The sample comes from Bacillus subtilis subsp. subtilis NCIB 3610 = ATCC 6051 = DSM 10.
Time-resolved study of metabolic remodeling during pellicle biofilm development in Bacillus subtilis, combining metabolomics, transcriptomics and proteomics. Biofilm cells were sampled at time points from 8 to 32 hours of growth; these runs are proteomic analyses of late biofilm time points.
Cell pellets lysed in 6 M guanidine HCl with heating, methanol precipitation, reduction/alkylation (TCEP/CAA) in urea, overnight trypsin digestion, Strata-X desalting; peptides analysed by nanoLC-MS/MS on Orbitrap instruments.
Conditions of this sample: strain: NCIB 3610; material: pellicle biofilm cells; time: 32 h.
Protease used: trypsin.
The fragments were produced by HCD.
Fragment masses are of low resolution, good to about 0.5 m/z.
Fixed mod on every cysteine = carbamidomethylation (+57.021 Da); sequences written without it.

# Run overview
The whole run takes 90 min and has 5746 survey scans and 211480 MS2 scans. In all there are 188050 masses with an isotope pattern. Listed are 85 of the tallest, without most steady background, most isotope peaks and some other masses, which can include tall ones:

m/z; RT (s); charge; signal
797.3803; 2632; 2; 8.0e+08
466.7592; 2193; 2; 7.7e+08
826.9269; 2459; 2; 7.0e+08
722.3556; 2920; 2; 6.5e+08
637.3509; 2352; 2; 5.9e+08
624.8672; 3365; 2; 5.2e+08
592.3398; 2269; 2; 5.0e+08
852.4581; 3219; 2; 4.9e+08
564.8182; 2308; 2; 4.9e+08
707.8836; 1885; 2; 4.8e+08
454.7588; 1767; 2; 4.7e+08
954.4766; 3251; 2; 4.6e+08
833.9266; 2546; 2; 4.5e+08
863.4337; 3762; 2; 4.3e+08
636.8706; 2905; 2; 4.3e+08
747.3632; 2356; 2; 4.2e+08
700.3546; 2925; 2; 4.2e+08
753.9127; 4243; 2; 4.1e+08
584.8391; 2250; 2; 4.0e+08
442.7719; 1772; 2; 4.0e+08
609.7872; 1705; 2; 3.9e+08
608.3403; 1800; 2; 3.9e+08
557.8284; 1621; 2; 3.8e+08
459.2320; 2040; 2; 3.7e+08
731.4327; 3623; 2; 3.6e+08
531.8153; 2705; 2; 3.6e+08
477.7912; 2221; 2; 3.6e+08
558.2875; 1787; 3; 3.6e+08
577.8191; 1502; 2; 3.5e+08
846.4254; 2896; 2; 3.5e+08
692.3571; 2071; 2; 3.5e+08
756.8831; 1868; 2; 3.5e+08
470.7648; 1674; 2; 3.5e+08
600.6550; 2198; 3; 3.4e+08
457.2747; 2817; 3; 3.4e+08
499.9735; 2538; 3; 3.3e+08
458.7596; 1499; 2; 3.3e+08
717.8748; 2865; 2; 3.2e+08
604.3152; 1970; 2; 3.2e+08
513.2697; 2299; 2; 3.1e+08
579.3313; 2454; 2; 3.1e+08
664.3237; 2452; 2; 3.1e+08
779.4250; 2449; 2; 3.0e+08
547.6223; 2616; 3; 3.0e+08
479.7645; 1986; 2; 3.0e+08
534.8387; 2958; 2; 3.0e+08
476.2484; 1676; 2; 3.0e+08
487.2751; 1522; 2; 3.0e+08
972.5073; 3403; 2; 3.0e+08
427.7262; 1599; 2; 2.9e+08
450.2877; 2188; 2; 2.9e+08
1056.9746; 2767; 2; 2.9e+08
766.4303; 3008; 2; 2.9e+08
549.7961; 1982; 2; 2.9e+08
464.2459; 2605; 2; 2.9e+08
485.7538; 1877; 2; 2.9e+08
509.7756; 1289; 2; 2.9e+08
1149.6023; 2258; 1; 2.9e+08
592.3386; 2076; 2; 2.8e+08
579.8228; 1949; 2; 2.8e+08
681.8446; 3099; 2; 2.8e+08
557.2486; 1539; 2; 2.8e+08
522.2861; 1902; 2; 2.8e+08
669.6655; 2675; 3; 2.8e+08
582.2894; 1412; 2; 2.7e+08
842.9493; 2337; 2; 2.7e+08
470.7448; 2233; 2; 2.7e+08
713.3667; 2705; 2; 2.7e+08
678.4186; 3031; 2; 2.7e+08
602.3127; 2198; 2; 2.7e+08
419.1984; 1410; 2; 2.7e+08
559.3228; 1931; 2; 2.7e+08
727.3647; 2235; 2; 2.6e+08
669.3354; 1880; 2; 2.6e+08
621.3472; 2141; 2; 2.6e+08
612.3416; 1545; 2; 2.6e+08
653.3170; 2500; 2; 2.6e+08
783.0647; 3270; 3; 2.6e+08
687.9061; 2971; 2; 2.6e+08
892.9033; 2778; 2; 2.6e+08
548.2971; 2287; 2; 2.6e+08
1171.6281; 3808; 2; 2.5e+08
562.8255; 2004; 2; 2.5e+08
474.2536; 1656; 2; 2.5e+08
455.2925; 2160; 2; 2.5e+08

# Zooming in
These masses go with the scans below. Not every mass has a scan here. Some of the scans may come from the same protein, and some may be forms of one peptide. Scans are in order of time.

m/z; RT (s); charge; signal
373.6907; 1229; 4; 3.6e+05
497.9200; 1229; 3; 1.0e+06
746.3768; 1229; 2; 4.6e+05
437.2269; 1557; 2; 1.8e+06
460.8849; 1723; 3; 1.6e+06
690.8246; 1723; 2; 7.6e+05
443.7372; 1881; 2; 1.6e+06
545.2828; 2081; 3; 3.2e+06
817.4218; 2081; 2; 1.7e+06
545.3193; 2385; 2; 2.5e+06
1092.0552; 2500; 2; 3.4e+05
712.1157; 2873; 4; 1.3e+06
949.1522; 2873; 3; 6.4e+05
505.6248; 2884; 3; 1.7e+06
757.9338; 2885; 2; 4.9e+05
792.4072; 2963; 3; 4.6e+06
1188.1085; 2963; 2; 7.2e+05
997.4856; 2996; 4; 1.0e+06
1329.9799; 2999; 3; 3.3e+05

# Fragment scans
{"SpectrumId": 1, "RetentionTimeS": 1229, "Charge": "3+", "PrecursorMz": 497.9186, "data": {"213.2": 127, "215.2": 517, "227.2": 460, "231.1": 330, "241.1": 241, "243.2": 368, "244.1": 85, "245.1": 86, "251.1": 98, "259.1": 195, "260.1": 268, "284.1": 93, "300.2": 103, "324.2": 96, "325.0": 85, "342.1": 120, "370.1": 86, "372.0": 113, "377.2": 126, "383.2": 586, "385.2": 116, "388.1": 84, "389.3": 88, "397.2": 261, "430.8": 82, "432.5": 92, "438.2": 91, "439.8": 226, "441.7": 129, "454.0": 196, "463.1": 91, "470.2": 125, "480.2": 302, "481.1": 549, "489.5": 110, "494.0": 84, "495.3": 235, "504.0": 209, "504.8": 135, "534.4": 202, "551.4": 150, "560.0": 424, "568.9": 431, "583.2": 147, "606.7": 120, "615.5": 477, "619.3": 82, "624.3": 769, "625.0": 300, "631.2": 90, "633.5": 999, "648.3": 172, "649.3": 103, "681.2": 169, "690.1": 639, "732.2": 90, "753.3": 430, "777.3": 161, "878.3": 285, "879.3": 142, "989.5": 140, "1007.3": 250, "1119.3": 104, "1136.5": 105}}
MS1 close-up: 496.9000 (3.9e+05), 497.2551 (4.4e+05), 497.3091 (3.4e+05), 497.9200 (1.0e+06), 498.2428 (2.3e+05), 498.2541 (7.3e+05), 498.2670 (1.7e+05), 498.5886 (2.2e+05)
What each peak is: y(2) at 260.1, y(3) at 397.2, y(4) at 534.4, y(5) at 648.3, y(6) at 777.3, y(6) 2+ at 389.3, y(7) at 878.3, y(7) 2+ at 439.8, y(8) at 1007.3, y(9) at 1136.5, y(9) 2+ at 568.9, y(10) 2+ at 633.5, y(11) 2+ at 690.1, b(2) at 227.2, b(8) 2+ at 480.2, b(4) 2+ or y(2)-NH3 at 243.2, y(7) isotope at 879.3
Rank 1: LLEEETENHHIK
Certainty: 99%

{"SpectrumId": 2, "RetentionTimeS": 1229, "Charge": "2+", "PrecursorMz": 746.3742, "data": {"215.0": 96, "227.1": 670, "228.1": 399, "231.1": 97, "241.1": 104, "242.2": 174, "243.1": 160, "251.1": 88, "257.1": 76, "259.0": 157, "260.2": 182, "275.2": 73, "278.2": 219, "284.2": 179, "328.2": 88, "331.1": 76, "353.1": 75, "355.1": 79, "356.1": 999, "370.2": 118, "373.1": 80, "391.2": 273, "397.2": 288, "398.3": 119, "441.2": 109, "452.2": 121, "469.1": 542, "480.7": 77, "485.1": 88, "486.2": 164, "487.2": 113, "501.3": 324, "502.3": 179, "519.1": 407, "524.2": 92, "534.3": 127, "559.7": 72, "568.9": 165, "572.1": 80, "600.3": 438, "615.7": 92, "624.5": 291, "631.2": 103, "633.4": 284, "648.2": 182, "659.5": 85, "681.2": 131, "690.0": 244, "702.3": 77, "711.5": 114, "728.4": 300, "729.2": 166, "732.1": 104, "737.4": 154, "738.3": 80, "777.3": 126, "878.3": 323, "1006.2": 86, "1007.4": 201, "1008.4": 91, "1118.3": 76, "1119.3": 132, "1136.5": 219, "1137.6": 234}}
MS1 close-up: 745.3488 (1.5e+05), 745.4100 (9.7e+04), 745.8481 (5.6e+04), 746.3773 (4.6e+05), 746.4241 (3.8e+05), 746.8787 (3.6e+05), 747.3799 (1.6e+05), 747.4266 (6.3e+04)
The same neutral mass as scan 1, in a different charge state and at about the same time. Shared peaks include that scan's y(4), y(6), y(7), y(8), y(9), y(9) 2+, y(10) 2+ and y(11) 2+.
What each peak is: y(2) at 260.2, y(3) at 397.2, y(4) at 534.3, y(6) at 777.3, y(7) at 878.3, y(8) at 1007.4, y(9) at 1136.5, y(9) 2+ at 568.9, y(10) 2+ at 633.4, y(11) 2+ at 690.0, b(2) at 227.1, b(3) at 356.1, b(4) at 485.1, y(2)-H2O at 242.2, y(5)-NH3 at 631.2, y(9)-H2O 2+ at 559.7, a(3) at 328.2, precursor-H2O 2+ at 737.4, y(8) isotope at 1008.4
Rank 1: LLEEETENHHIK
Certainty: 99%

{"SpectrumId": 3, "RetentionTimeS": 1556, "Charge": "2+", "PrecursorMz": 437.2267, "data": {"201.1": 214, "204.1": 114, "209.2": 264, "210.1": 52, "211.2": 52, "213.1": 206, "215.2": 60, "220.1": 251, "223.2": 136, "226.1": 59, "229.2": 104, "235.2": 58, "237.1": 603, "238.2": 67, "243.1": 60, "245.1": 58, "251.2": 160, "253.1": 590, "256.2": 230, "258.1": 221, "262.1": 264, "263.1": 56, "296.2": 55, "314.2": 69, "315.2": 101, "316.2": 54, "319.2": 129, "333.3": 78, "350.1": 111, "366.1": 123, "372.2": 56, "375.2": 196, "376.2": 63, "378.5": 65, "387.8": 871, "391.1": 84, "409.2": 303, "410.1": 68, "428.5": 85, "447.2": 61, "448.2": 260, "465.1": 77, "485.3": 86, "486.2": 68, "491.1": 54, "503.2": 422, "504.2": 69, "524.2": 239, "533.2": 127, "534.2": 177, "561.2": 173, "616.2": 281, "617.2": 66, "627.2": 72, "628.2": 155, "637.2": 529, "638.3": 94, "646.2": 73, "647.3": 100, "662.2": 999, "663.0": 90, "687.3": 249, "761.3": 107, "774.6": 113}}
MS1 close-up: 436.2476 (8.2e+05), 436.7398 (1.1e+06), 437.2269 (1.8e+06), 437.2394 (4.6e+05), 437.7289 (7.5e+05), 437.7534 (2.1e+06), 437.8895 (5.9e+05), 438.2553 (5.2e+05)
What each peak is: y(2) at 262.1, y(3) at 409.2, y(4) at 524.2, y(5) at 637.2, y(5) 2+ at 319.2, y(6) 2+ at 387.8, b(2) at 237.1, b(3) at 350.1, b(4) at 465.1, y(2)-NH3 at 245.1, y(3)-H2O at 391.1, b(4)-H2O at 447.2, a(2) at 209.2, y(3) isotope at 410.1, y(5) isotope at 638.3
Rank 1: VHIDFDK
Certainty: 99%

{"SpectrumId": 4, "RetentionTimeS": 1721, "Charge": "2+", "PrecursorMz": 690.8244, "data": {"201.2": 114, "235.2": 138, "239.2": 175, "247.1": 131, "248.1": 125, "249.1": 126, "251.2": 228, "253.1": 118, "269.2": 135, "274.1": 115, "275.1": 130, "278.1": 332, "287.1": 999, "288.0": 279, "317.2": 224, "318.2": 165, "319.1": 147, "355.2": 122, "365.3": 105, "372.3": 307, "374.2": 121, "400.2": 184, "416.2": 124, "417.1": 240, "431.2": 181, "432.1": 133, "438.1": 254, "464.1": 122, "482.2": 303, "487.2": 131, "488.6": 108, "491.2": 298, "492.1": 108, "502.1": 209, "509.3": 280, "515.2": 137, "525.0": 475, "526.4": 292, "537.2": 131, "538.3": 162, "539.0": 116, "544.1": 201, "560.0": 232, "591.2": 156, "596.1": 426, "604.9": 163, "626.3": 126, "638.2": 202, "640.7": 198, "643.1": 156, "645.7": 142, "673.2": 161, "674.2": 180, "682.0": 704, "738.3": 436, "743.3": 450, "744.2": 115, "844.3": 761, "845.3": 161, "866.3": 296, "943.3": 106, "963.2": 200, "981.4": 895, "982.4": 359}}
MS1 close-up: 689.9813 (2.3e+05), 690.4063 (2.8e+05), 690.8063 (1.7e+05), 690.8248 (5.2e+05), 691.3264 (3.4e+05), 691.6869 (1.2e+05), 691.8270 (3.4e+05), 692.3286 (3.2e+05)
What each peak is: y(2) at 278.1, y(3) at 438.1, y(4) at 525.0, y(5) at 596.1, y(6) at 743.3, y(7) at 844.3, y(8) at 981.4, y(8) 2+ at 491.2, y(10) 2+ at 604.9, b(3) at 287.1, b(4) at 400.2, b(5) at 537.2, b(6) at 638.2, b(9) at 943.3, b(3)-H2O at 269.2, a(5) at 509.3, y(6) 2+ or a(4) at 372.3, precursor-H2O 2+ at 682.0, y(6) isotope at 744.2, y(7) isotope at 845.3, y(8) isotope at 982.4
Rank 1: TANIHTFASCMK
Certainty: 99%

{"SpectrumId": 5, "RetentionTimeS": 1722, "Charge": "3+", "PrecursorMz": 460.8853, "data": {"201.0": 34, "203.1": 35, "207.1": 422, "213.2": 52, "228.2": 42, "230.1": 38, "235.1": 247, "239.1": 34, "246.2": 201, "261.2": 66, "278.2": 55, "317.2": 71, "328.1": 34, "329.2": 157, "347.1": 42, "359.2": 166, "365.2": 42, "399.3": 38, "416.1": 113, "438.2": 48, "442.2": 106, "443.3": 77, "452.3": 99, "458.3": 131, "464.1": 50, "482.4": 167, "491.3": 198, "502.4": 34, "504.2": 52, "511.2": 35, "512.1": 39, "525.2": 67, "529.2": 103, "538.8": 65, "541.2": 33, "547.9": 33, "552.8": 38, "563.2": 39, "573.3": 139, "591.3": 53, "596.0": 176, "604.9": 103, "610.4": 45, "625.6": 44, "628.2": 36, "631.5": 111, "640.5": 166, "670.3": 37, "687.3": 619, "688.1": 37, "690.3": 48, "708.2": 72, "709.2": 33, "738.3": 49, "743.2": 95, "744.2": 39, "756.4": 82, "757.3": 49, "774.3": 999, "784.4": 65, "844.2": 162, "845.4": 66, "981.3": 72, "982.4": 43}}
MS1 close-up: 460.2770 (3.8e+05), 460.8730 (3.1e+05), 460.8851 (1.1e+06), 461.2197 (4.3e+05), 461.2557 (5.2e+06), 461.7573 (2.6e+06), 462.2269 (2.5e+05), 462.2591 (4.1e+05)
The same neutral mass as scan 4, in a different charge state and at about the same time. Shared peaks include scan 4's y(3), y(4), y(5), y(6), y(7), y(8), y(8) 2+ and y(10) 2+.
What each peak is: y(2) at 278.2, y(3) at 438.2, y(4) at 525.2, y(5) at 596.0, y(6) at 743.2, y(7) at 844.2, y(8) at 981.3, y(8) 2+ at 491.3, y(10) 2+ at 604.9, y(11) 2+ at 640.5, y(8)-H2O 2+ at 482.4, y(11)-H2O 2+ or y(11)-NH3 2+ at 631.5, y(6) isotope at 744.2, y(7) isotope at 845.4, y(8) isotope at 982.4
Rank 1: TANIHTFASCMK
Certainty: 99%

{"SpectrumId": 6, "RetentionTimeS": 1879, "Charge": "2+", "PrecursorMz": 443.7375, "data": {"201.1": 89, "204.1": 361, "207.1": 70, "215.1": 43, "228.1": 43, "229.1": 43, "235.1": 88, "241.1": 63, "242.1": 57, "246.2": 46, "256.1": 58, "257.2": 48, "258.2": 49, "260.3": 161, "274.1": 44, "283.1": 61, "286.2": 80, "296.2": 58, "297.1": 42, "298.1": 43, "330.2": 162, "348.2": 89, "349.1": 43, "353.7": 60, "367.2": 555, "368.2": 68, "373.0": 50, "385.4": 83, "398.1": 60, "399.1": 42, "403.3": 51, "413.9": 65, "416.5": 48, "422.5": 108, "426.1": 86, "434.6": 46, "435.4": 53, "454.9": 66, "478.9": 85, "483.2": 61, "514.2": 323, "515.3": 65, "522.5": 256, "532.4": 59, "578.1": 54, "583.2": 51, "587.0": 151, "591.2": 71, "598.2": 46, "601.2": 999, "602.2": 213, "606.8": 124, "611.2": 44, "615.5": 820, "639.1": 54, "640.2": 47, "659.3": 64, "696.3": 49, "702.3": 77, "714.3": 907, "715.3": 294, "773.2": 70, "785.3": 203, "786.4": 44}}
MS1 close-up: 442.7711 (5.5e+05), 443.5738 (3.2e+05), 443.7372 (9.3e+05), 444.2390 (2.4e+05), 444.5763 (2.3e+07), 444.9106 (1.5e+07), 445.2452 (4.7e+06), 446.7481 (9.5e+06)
What each peak is: y(2) at 204.1, y(3) at 367.2, y(4) at 514.2, y(5) at 601.2, y(6) at 714.3, y(7) at 785.3, b(3) at 286.2, y(5)-H2O at 583.2, y(6)-H2O at 696.3, a(3) at 258.2, y(3) isotope at 368.2, y(4) isotope at 515.3, y(5) isotope at 602.2, y(6) isotope at 715.3, y(7) isotope at 786.4
Rank 1: TAISFYGK
Certainty: 99%

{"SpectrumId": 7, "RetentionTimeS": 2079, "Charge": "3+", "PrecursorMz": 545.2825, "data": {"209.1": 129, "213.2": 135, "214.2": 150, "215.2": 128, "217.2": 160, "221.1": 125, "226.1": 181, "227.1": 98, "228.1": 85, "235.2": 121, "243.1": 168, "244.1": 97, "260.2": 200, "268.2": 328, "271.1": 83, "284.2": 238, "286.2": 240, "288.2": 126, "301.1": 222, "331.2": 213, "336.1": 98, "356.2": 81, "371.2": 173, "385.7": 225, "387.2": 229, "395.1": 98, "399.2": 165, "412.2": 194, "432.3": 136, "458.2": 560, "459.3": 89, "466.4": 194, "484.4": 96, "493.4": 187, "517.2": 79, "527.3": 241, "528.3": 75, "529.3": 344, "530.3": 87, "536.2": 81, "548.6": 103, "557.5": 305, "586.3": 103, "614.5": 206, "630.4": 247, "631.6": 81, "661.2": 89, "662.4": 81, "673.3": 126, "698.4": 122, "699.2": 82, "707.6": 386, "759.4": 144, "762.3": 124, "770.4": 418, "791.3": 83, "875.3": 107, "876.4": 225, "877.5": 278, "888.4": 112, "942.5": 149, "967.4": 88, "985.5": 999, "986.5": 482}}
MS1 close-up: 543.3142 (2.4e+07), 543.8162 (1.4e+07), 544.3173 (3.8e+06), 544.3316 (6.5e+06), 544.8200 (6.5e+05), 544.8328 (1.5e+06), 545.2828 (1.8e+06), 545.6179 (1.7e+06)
What each peak is: y(2) at 288.2, y(3) at 387.2, y(4) at 458.2, y(5) at 529.3, y(6) at 630.4, y(7) at 759.4, y(8) at 888.4, y(9) at 985.5, y(9) 2+ at 493.4, y(10) 2+ at 557.5, y(11) 2+ at 614.5, y(12) 2+ at 707.6, b(2) at 221.1, b(7) at 875.3, y(2)-NH3 at 271.1, y(4) isotope at 459.3, y(5) isotope at 530.3, y(9) isotope at 986.5
Rank 1: GYWNKPEETAAVLR
Certainty: 99%

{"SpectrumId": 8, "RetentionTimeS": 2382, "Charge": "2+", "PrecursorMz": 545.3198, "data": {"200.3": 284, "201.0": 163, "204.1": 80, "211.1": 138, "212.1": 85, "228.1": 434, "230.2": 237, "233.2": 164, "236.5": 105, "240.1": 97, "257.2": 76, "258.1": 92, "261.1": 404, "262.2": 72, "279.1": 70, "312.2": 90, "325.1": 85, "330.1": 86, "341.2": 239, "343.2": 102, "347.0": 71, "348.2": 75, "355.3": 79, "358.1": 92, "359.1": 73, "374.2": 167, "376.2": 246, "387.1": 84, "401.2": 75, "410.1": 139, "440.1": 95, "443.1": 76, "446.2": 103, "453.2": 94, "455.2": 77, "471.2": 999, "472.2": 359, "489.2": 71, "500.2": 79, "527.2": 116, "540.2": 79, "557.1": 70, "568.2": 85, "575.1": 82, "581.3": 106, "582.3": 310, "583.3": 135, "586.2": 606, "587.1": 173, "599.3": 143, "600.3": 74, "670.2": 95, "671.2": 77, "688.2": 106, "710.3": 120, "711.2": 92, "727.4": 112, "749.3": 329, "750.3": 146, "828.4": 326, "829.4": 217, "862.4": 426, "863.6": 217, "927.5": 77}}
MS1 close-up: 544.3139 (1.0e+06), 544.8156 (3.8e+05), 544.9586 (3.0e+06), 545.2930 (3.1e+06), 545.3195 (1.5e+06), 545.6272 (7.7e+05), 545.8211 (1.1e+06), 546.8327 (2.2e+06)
What each peak is: y(3) at 376.2, y(4) at 489.2, y(5) at 586.2, y(6) at 749.3, y(7) at 862.4, b(2) at 228.1, b(3) at 341.2, y(2)-H2O at 257.2, y(2)-NH3 at 258.1, y(3)-H2O at 358.1, b(2)-NH3 at 211.1, y(5) isotope at 587.1, y(6) isotope at 750.3, y(7) isotope at 863.6
Rank 1: NILYPLTQK
Certainty: 85%
Also possible: other 15%

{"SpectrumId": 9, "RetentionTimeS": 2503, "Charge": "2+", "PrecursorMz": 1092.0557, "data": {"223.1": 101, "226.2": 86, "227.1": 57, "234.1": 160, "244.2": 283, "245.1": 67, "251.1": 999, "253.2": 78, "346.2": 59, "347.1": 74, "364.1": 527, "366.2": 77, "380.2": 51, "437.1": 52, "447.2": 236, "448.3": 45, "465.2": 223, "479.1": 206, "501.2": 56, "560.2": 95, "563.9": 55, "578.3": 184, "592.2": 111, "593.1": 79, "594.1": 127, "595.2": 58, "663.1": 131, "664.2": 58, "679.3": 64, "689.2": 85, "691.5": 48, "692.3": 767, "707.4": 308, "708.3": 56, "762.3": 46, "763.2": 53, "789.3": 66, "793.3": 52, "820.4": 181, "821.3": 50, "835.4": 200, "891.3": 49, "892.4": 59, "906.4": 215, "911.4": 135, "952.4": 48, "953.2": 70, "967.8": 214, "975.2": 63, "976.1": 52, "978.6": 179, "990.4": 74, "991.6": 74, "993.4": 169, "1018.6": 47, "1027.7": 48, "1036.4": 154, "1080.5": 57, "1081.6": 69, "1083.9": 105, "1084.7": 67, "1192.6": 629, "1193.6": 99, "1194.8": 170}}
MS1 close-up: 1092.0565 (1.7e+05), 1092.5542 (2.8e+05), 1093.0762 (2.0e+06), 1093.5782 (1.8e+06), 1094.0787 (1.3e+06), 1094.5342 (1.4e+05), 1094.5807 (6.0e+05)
What each peak is: y(2) at 244.2, y(9) at 789.3, y(10) at 952.4, y(11) at 1080.5, b(5) at 592.2, b(6) at 707.4, b(7) at 820.4, b(8) at 891.3, b(9) at 990.4, b(17) 2+ at 906.4, y(2)-H2O at 226.2, b(4)-H2O at 437.1, b(6)-H2O at 689.2, a(6) at 679.3, precursor-NH3 2+ at 1083.9, b(6) isotope at 708.3, b(7) isotope at 821.3
Rank 1: IDPEHDIAVLQYTGGTTGAPK
Certainty: 99%

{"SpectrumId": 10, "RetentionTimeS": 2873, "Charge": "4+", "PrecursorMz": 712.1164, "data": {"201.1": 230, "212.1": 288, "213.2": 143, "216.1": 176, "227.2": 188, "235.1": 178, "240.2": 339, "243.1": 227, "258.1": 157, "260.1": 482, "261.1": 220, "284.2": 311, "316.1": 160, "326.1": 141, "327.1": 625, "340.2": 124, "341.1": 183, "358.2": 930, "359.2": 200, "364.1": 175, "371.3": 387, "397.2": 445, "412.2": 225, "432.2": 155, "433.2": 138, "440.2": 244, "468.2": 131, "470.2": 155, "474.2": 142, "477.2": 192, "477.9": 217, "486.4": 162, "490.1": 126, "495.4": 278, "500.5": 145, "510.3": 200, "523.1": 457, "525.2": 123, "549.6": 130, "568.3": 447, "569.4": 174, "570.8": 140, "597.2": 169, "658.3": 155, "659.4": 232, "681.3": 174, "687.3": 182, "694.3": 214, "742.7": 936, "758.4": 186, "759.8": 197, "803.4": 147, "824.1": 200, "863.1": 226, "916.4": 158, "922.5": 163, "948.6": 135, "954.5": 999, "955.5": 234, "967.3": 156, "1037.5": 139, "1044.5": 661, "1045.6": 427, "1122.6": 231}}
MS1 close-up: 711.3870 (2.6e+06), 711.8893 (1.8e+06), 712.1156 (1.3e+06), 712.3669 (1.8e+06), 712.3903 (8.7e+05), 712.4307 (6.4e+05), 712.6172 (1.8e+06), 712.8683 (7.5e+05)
What each peak is: y(2) at 261.1, y(3) at 358.2, y(5) at 568.3, y(6) at 681.3, y(8) 2+ at 474.2, y(9) at 1044.5, y(13) 2+ at 742.7, y(14) 2+ at 824.1, b(2) at 260.1, b(8) 2+ at 500.5, y(2)-H2O at 243.1, y(3)-NH3 or y(6) 2+ at 341.1, y(3) isotope at 359.2, y(5) isotope at 569.4, y(9) isotope at 1045.6
Rank 1: MQSQKPWLAEYPNDIPHELPLPNK
Certainty: 90%

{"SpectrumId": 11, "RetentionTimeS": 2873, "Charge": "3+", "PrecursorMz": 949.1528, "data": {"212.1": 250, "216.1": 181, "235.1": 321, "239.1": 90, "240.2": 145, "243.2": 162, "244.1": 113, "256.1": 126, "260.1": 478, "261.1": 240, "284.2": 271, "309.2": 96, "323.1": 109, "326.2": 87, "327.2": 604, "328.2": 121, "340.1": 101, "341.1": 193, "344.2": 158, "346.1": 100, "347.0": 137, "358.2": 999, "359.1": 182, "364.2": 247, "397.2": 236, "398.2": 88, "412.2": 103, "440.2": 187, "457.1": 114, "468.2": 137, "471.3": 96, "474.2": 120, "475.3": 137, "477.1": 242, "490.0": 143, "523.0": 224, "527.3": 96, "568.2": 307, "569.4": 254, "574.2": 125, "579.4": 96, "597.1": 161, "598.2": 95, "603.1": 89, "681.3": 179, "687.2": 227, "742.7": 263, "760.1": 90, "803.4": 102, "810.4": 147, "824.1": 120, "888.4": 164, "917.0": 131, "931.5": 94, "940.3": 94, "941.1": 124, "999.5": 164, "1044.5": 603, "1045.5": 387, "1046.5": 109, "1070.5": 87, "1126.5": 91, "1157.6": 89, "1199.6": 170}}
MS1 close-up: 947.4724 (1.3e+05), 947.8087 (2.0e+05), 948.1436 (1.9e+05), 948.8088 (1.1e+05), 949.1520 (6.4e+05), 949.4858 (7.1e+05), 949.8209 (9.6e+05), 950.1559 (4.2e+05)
The same neutral mass as scan 10, in a different charge state and at about the same time. Shared peaks include scan 10's b(2), y(3), y(5), y(6), y(9) and y(14) 2+.
What each peak is: y(3) at 358.2, y(4) at 471.3, y(5) at 568.2, y(6) at 681.3, y(7) at 810.4, y(9) at 1044.5, y(9) 2+ at 523.0, y(10) at 1157.6, y(10) 2+ at 579.4, y(14) 2+ at 824.1, y(15) 2+ at 888.4, b(2) at 260.1, b(3) at 347.0, b(4) at 475.3, b(5) at 603.1, b(8) at 999.5, b(9) at 1070.5, b(10) at 1199.6, y(3)-H2O at 340.1, b(16)-H2O 2+ at 941.1, y(2)-H2O or b(2)-NH3 at 243.2, y(3)-NH3 or y(6) 2+ at 341.1, b(4)-H2O or y(12)-H2O 3+ at 457.1, y(3) isotope at 359.1, y(9) isotope at 1045.5
Rank 1: MQSQKPWLAEYPNDIPHELPLPNK
Certainty: 99%

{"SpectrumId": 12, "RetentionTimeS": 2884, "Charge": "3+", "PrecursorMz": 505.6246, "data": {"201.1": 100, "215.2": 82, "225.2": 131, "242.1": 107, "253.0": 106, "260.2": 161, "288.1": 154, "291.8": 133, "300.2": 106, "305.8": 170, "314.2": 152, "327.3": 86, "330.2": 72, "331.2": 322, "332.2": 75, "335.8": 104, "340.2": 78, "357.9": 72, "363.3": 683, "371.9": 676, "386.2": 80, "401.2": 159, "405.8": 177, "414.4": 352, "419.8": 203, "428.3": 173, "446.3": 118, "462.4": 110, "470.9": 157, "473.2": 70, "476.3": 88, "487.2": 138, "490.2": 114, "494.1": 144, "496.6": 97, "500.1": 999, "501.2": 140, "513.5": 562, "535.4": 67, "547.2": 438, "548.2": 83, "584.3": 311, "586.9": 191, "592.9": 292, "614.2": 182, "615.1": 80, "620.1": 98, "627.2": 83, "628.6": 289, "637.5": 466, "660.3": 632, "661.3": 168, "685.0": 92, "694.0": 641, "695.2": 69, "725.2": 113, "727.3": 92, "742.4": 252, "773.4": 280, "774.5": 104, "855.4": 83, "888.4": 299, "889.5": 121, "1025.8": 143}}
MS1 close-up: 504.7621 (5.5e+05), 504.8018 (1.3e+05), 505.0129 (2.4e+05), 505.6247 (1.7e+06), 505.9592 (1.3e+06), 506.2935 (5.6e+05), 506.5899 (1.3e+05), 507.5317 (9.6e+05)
What each peak is: y(2) at 260.2, y(3) at 331.2, y(4) at 446.3, y(5) at 547.2, y(6) at 660.3, y(7) at 773.4, y(8) at 888.4, y(9) 2+ at 513.5, y(10) 2+ at 586.9, y(11) 2+ at 637.5, y(12) 2+ at 694.0, b(2) at 242.1, b(4) at 490.2, b(5) at 627.2, b(6) at 742.4, b(6) 2+ at 371.9, b(7) at 855.4, b(7) 2+ at 428.3, b(9) 2+ at 535.4, b(10) 2+ at 592.9, b(4)-NH3 at 473.2, y(3)-NH3 or b(5) 2+ at 314.2, b(10)-H2O 2+ or b(10)-NH3 2+ at 584.3, b(12) 2+ or y(12)-H2O 2+ at 685.0, y(5) isotope at 548.2, y(6) isotope at 661.3, y(7) isotope at 774.5, y(8) isotope at 889.5
Rank 1: KLTFHDILTDALK
Certainty: 99%

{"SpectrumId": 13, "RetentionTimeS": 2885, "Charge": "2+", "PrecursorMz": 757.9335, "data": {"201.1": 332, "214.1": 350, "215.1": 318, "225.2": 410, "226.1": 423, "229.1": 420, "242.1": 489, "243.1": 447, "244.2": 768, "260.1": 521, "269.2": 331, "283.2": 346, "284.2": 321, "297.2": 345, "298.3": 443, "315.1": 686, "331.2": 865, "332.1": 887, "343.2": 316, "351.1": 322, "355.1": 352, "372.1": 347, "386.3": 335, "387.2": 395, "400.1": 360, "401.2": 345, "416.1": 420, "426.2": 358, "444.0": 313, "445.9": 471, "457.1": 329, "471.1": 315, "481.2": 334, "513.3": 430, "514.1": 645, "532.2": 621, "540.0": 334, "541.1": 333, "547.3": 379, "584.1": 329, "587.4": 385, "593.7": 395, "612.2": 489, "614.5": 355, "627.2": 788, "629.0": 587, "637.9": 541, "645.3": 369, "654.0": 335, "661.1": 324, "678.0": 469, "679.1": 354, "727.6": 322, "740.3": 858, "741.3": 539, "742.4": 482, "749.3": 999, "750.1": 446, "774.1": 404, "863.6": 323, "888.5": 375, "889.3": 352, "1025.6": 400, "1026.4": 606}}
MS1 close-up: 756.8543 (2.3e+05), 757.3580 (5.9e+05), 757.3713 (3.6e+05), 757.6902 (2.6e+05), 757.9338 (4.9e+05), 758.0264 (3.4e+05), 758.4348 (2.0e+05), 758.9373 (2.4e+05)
Same neutral mass as scan 12, at another charge and at about the same time. The peaks in common include scan 12's b(2), b(5), y(2), y(3), y(5) and y(8).
What each peak is: y(2) at 260.1, y(3) at 331.2, y(5) at 547.3, y(8) at 888.5, y(9) at 1025.6, b(2) at 242.1, b(3) at 343.2, b(5) at 627.2, a(2) at 214.1, a(3) at 315.1
Rank 1: KLTFHDILTDALK
Certainty: 99%

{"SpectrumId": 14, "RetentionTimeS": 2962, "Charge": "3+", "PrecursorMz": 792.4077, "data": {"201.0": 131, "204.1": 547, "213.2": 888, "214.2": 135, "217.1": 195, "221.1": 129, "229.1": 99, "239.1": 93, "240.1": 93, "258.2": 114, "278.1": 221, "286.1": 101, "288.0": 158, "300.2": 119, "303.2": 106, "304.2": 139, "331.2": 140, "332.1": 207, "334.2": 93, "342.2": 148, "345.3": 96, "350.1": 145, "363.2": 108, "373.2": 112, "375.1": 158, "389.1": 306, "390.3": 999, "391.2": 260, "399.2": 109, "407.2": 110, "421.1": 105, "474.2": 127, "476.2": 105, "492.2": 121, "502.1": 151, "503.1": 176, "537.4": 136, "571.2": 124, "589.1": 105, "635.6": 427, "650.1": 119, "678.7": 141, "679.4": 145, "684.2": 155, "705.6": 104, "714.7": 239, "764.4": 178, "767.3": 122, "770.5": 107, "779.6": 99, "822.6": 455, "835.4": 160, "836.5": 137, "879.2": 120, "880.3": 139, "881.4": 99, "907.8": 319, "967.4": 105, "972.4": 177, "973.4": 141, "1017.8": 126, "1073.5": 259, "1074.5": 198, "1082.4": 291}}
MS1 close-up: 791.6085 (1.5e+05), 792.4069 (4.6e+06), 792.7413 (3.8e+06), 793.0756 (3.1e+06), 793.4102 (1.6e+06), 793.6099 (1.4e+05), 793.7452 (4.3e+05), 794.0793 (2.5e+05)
What each peak is: y(2) at 204.1, y(3) at 390.3, y(4) at 503.1, y(6) at 764.4, y(7) at 835.4, y(8) at 972.4, y(9) at 1073.5, y(9) 2+ at 537.4, y(11) 2+ at 635.6, y(13) 2+ at 714.7, y(15) 2+ at 822.6, y(16) 2+ at 879.2, y(17) 2+ at 907.8, y(19) 2+ at 1017.8, y(20) 2+ at 1082.4, b(2) at 213.2, b(3) at 342.2, b(4) at 399.2, y(3)-NH3 at 373.2, y(3) isotope at 391.2, y(9) isotope at 1074.5
Rank 1: LVEGYGLSEASPVTHANFIWGK
Certainty: 99%

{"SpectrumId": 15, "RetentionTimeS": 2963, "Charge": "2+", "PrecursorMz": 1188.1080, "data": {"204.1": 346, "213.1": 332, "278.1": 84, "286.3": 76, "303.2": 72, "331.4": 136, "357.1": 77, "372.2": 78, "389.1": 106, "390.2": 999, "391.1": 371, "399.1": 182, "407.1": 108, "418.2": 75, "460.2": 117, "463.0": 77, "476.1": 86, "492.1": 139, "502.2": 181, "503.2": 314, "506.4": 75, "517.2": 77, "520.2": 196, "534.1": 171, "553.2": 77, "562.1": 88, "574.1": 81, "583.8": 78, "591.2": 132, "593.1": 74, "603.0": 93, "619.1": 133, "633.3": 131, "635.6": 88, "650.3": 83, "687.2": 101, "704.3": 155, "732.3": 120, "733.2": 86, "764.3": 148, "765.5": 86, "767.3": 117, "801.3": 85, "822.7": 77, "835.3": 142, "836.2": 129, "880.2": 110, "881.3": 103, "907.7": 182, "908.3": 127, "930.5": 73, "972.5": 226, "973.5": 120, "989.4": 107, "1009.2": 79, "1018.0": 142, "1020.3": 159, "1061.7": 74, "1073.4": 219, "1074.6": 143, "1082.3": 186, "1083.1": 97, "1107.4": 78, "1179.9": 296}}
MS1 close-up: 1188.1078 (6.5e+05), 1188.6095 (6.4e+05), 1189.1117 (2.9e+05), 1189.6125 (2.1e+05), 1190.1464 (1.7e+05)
The same neutral mass as scan 14, in a different charge state and at about the same time. Shared peaks include that scan's y(4), y(6), y(7), y(8), y(9), y(11) 2+, y(15) 2+ and y(17) 2+.
What each peak is: y(2) at 204.1, y(3) at 390.2, y(4) at 503.2, y(5) at 650.3, y(6) at 764.3, y(7) at 835.3, y(8) at 972.5, y(9) at 1073.4, y(11) 2+ at 635.6, y(15) 2+ at 822.7, y(17) 2+ at 907.7, b(2) at 213.1, b(4) at 399.1, b(5) at 562.1, b(6) at 619.1, b(7) at 732.3, y(3)-H2O at 372.2, y(5)-NH3 at 633.3, b(8)-H2O at 801.3, b(9)-H2O at 930.5, a(5) at 534.1, a(6) at 591.2, a(7) at 704.3, y(3) isotope at 391.1, y(6) isotope at 765.5, y(8) isotope at 973.5
Rank 1: LVEGYGLSEASPVTHANFIWGK
Certainty: 99%

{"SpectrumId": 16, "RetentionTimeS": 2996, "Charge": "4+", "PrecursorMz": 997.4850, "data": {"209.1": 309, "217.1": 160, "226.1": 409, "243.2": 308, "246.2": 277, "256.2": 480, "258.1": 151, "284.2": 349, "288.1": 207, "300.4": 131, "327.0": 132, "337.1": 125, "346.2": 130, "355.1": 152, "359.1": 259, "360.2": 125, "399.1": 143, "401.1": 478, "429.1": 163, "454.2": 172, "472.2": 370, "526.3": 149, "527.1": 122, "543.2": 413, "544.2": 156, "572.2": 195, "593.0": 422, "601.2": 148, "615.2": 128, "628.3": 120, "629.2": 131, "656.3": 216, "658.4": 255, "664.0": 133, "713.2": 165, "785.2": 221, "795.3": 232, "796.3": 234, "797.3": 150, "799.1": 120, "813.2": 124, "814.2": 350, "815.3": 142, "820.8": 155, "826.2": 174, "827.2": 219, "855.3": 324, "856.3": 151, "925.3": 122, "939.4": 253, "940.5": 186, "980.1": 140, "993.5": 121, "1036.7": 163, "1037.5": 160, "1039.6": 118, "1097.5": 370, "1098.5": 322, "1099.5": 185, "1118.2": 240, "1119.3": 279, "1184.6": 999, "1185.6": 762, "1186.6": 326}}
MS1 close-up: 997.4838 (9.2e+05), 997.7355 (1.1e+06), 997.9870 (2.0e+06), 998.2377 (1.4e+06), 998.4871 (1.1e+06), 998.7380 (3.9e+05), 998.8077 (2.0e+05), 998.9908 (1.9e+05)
What each peak is: y(2) at 246.2, y(3) at 359.1, y(4) at 472.2, y(5) at 601.2, y(6) at 658.4, y(7) at 795.3, y(10) at 1184.6, y(10) 2+ at 593.0, y(11) 2+ at 628.3, y(12) 2+ at 664.0, y(19) 2+ at 1036.7, y(20) 2+ at 1118.2, b(2) at 243.2, b(8) at 814.2, b(10) at 1097.5, b(2)-NH3 at 226.1, b(8)-H2O at 796.3, y(14) 2+ or b(15) 2+ at 785.2, b(8) isotope at 815.3, b(10) isotope at 1098.5, y(10) isotope at 1185.6
Rank 1: NKPGSIGCPWPSTDAAIYSEETGELAAPYEHGEIIVK
Certainty: 99%

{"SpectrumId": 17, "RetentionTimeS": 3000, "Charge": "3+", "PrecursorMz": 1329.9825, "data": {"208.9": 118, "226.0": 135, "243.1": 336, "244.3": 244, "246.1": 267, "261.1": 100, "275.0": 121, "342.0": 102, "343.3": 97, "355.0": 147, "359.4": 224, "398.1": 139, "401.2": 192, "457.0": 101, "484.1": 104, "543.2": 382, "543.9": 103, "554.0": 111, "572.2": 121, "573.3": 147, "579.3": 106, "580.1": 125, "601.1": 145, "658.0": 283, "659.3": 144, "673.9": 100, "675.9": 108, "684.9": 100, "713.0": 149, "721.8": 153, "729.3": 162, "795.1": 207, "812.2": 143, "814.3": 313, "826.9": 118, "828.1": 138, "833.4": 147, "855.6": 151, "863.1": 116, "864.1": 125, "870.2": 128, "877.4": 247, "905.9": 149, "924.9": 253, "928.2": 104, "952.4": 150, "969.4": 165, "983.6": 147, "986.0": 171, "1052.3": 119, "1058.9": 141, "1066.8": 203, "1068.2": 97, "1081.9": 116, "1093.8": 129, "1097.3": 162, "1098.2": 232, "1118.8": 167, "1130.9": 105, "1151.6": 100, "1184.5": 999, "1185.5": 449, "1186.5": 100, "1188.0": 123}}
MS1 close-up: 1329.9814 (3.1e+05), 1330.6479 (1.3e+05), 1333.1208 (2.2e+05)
What each peak is: y(2) at 246.1, y(5) at 601.1, y(10) at 1184.5, y(16) 2+ at 864.1, b(2) at 243.1, b(5) at 484.1, b(8) at 814.3, b(10) at 1097.3, b(2)-NH3 at 226.0, b(6)-H2O at 579.3, b(21) 2+ or y(31) 3+ at 1130.9, y(10) isotope at 1185.5
Rank 1: NKPGSIGCPWPSTDAAIYSEETGELAAPYEHGEIIVK with an M+1 precursor
Certainty: 90%

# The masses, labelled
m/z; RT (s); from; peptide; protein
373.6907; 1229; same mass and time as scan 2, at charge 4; LLEEETENHHIK; lcfA
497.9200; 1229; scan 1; LLEEETENHHIK; lcfA
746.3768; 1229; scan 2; LLEEETENHHIK; lcfA
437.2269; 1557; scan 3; VHIDFDK; lcfA
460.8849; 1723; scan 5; TANIHTFASCMK; lcfA
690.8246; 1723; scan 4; TANIHTFASCMK; lcfA
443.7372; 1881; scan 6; TAISFYGK; lcfA
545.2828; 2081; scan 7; GYWNKPEETAAVLR; lcfA
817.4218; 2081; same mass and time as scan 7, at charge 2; GYWNKPEETAAVLR; lcfA
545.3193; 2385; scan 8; NILYPLTQK; lcfA
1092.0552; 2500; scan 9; IDPEHDIAVLQYTGGTTGAPK; lcfA
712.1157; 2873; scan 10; MQSQKPWLAEYPNDIPHELPLPNK; lcfA
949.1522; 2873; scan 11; MQSQKPWLAEYPNDIPHELPLPNK; lcfA
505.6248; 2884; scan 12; KLTFHDILTDALK; lcfA
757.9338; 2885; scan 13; KLTFHDILTDALK; lcfA
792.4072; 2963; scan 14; LVEGYGLSEASPVTHANFIWGK; lcfA
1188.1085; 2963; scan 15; LVEGYGLSEASPVTHANFIWGK; lcfA
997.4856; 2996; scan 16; NKPGSIGCPWPSTDAAIYSEETGELAAPYEHGEIIVK; lcfA
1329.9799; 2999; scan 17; NKPGSIGCPWPSTDAAIYSEETGELAAPYEHGEIIVK with an M+1 precursor; lcfA

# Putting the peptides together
- Scans 1, 2, 3, 4, 5, 6, 7, 8, 9, 10, 11, 12, 13, 14, 15, 16 and 17: 11 peptides of Long-chain-fatty-acid--CoA ligase (lcfA, P94547). These scans cover residues 1-24, 41-61, 161-169, 172-190, 202-222, 351-409, 416-429 and 549-560 of its 560 residues.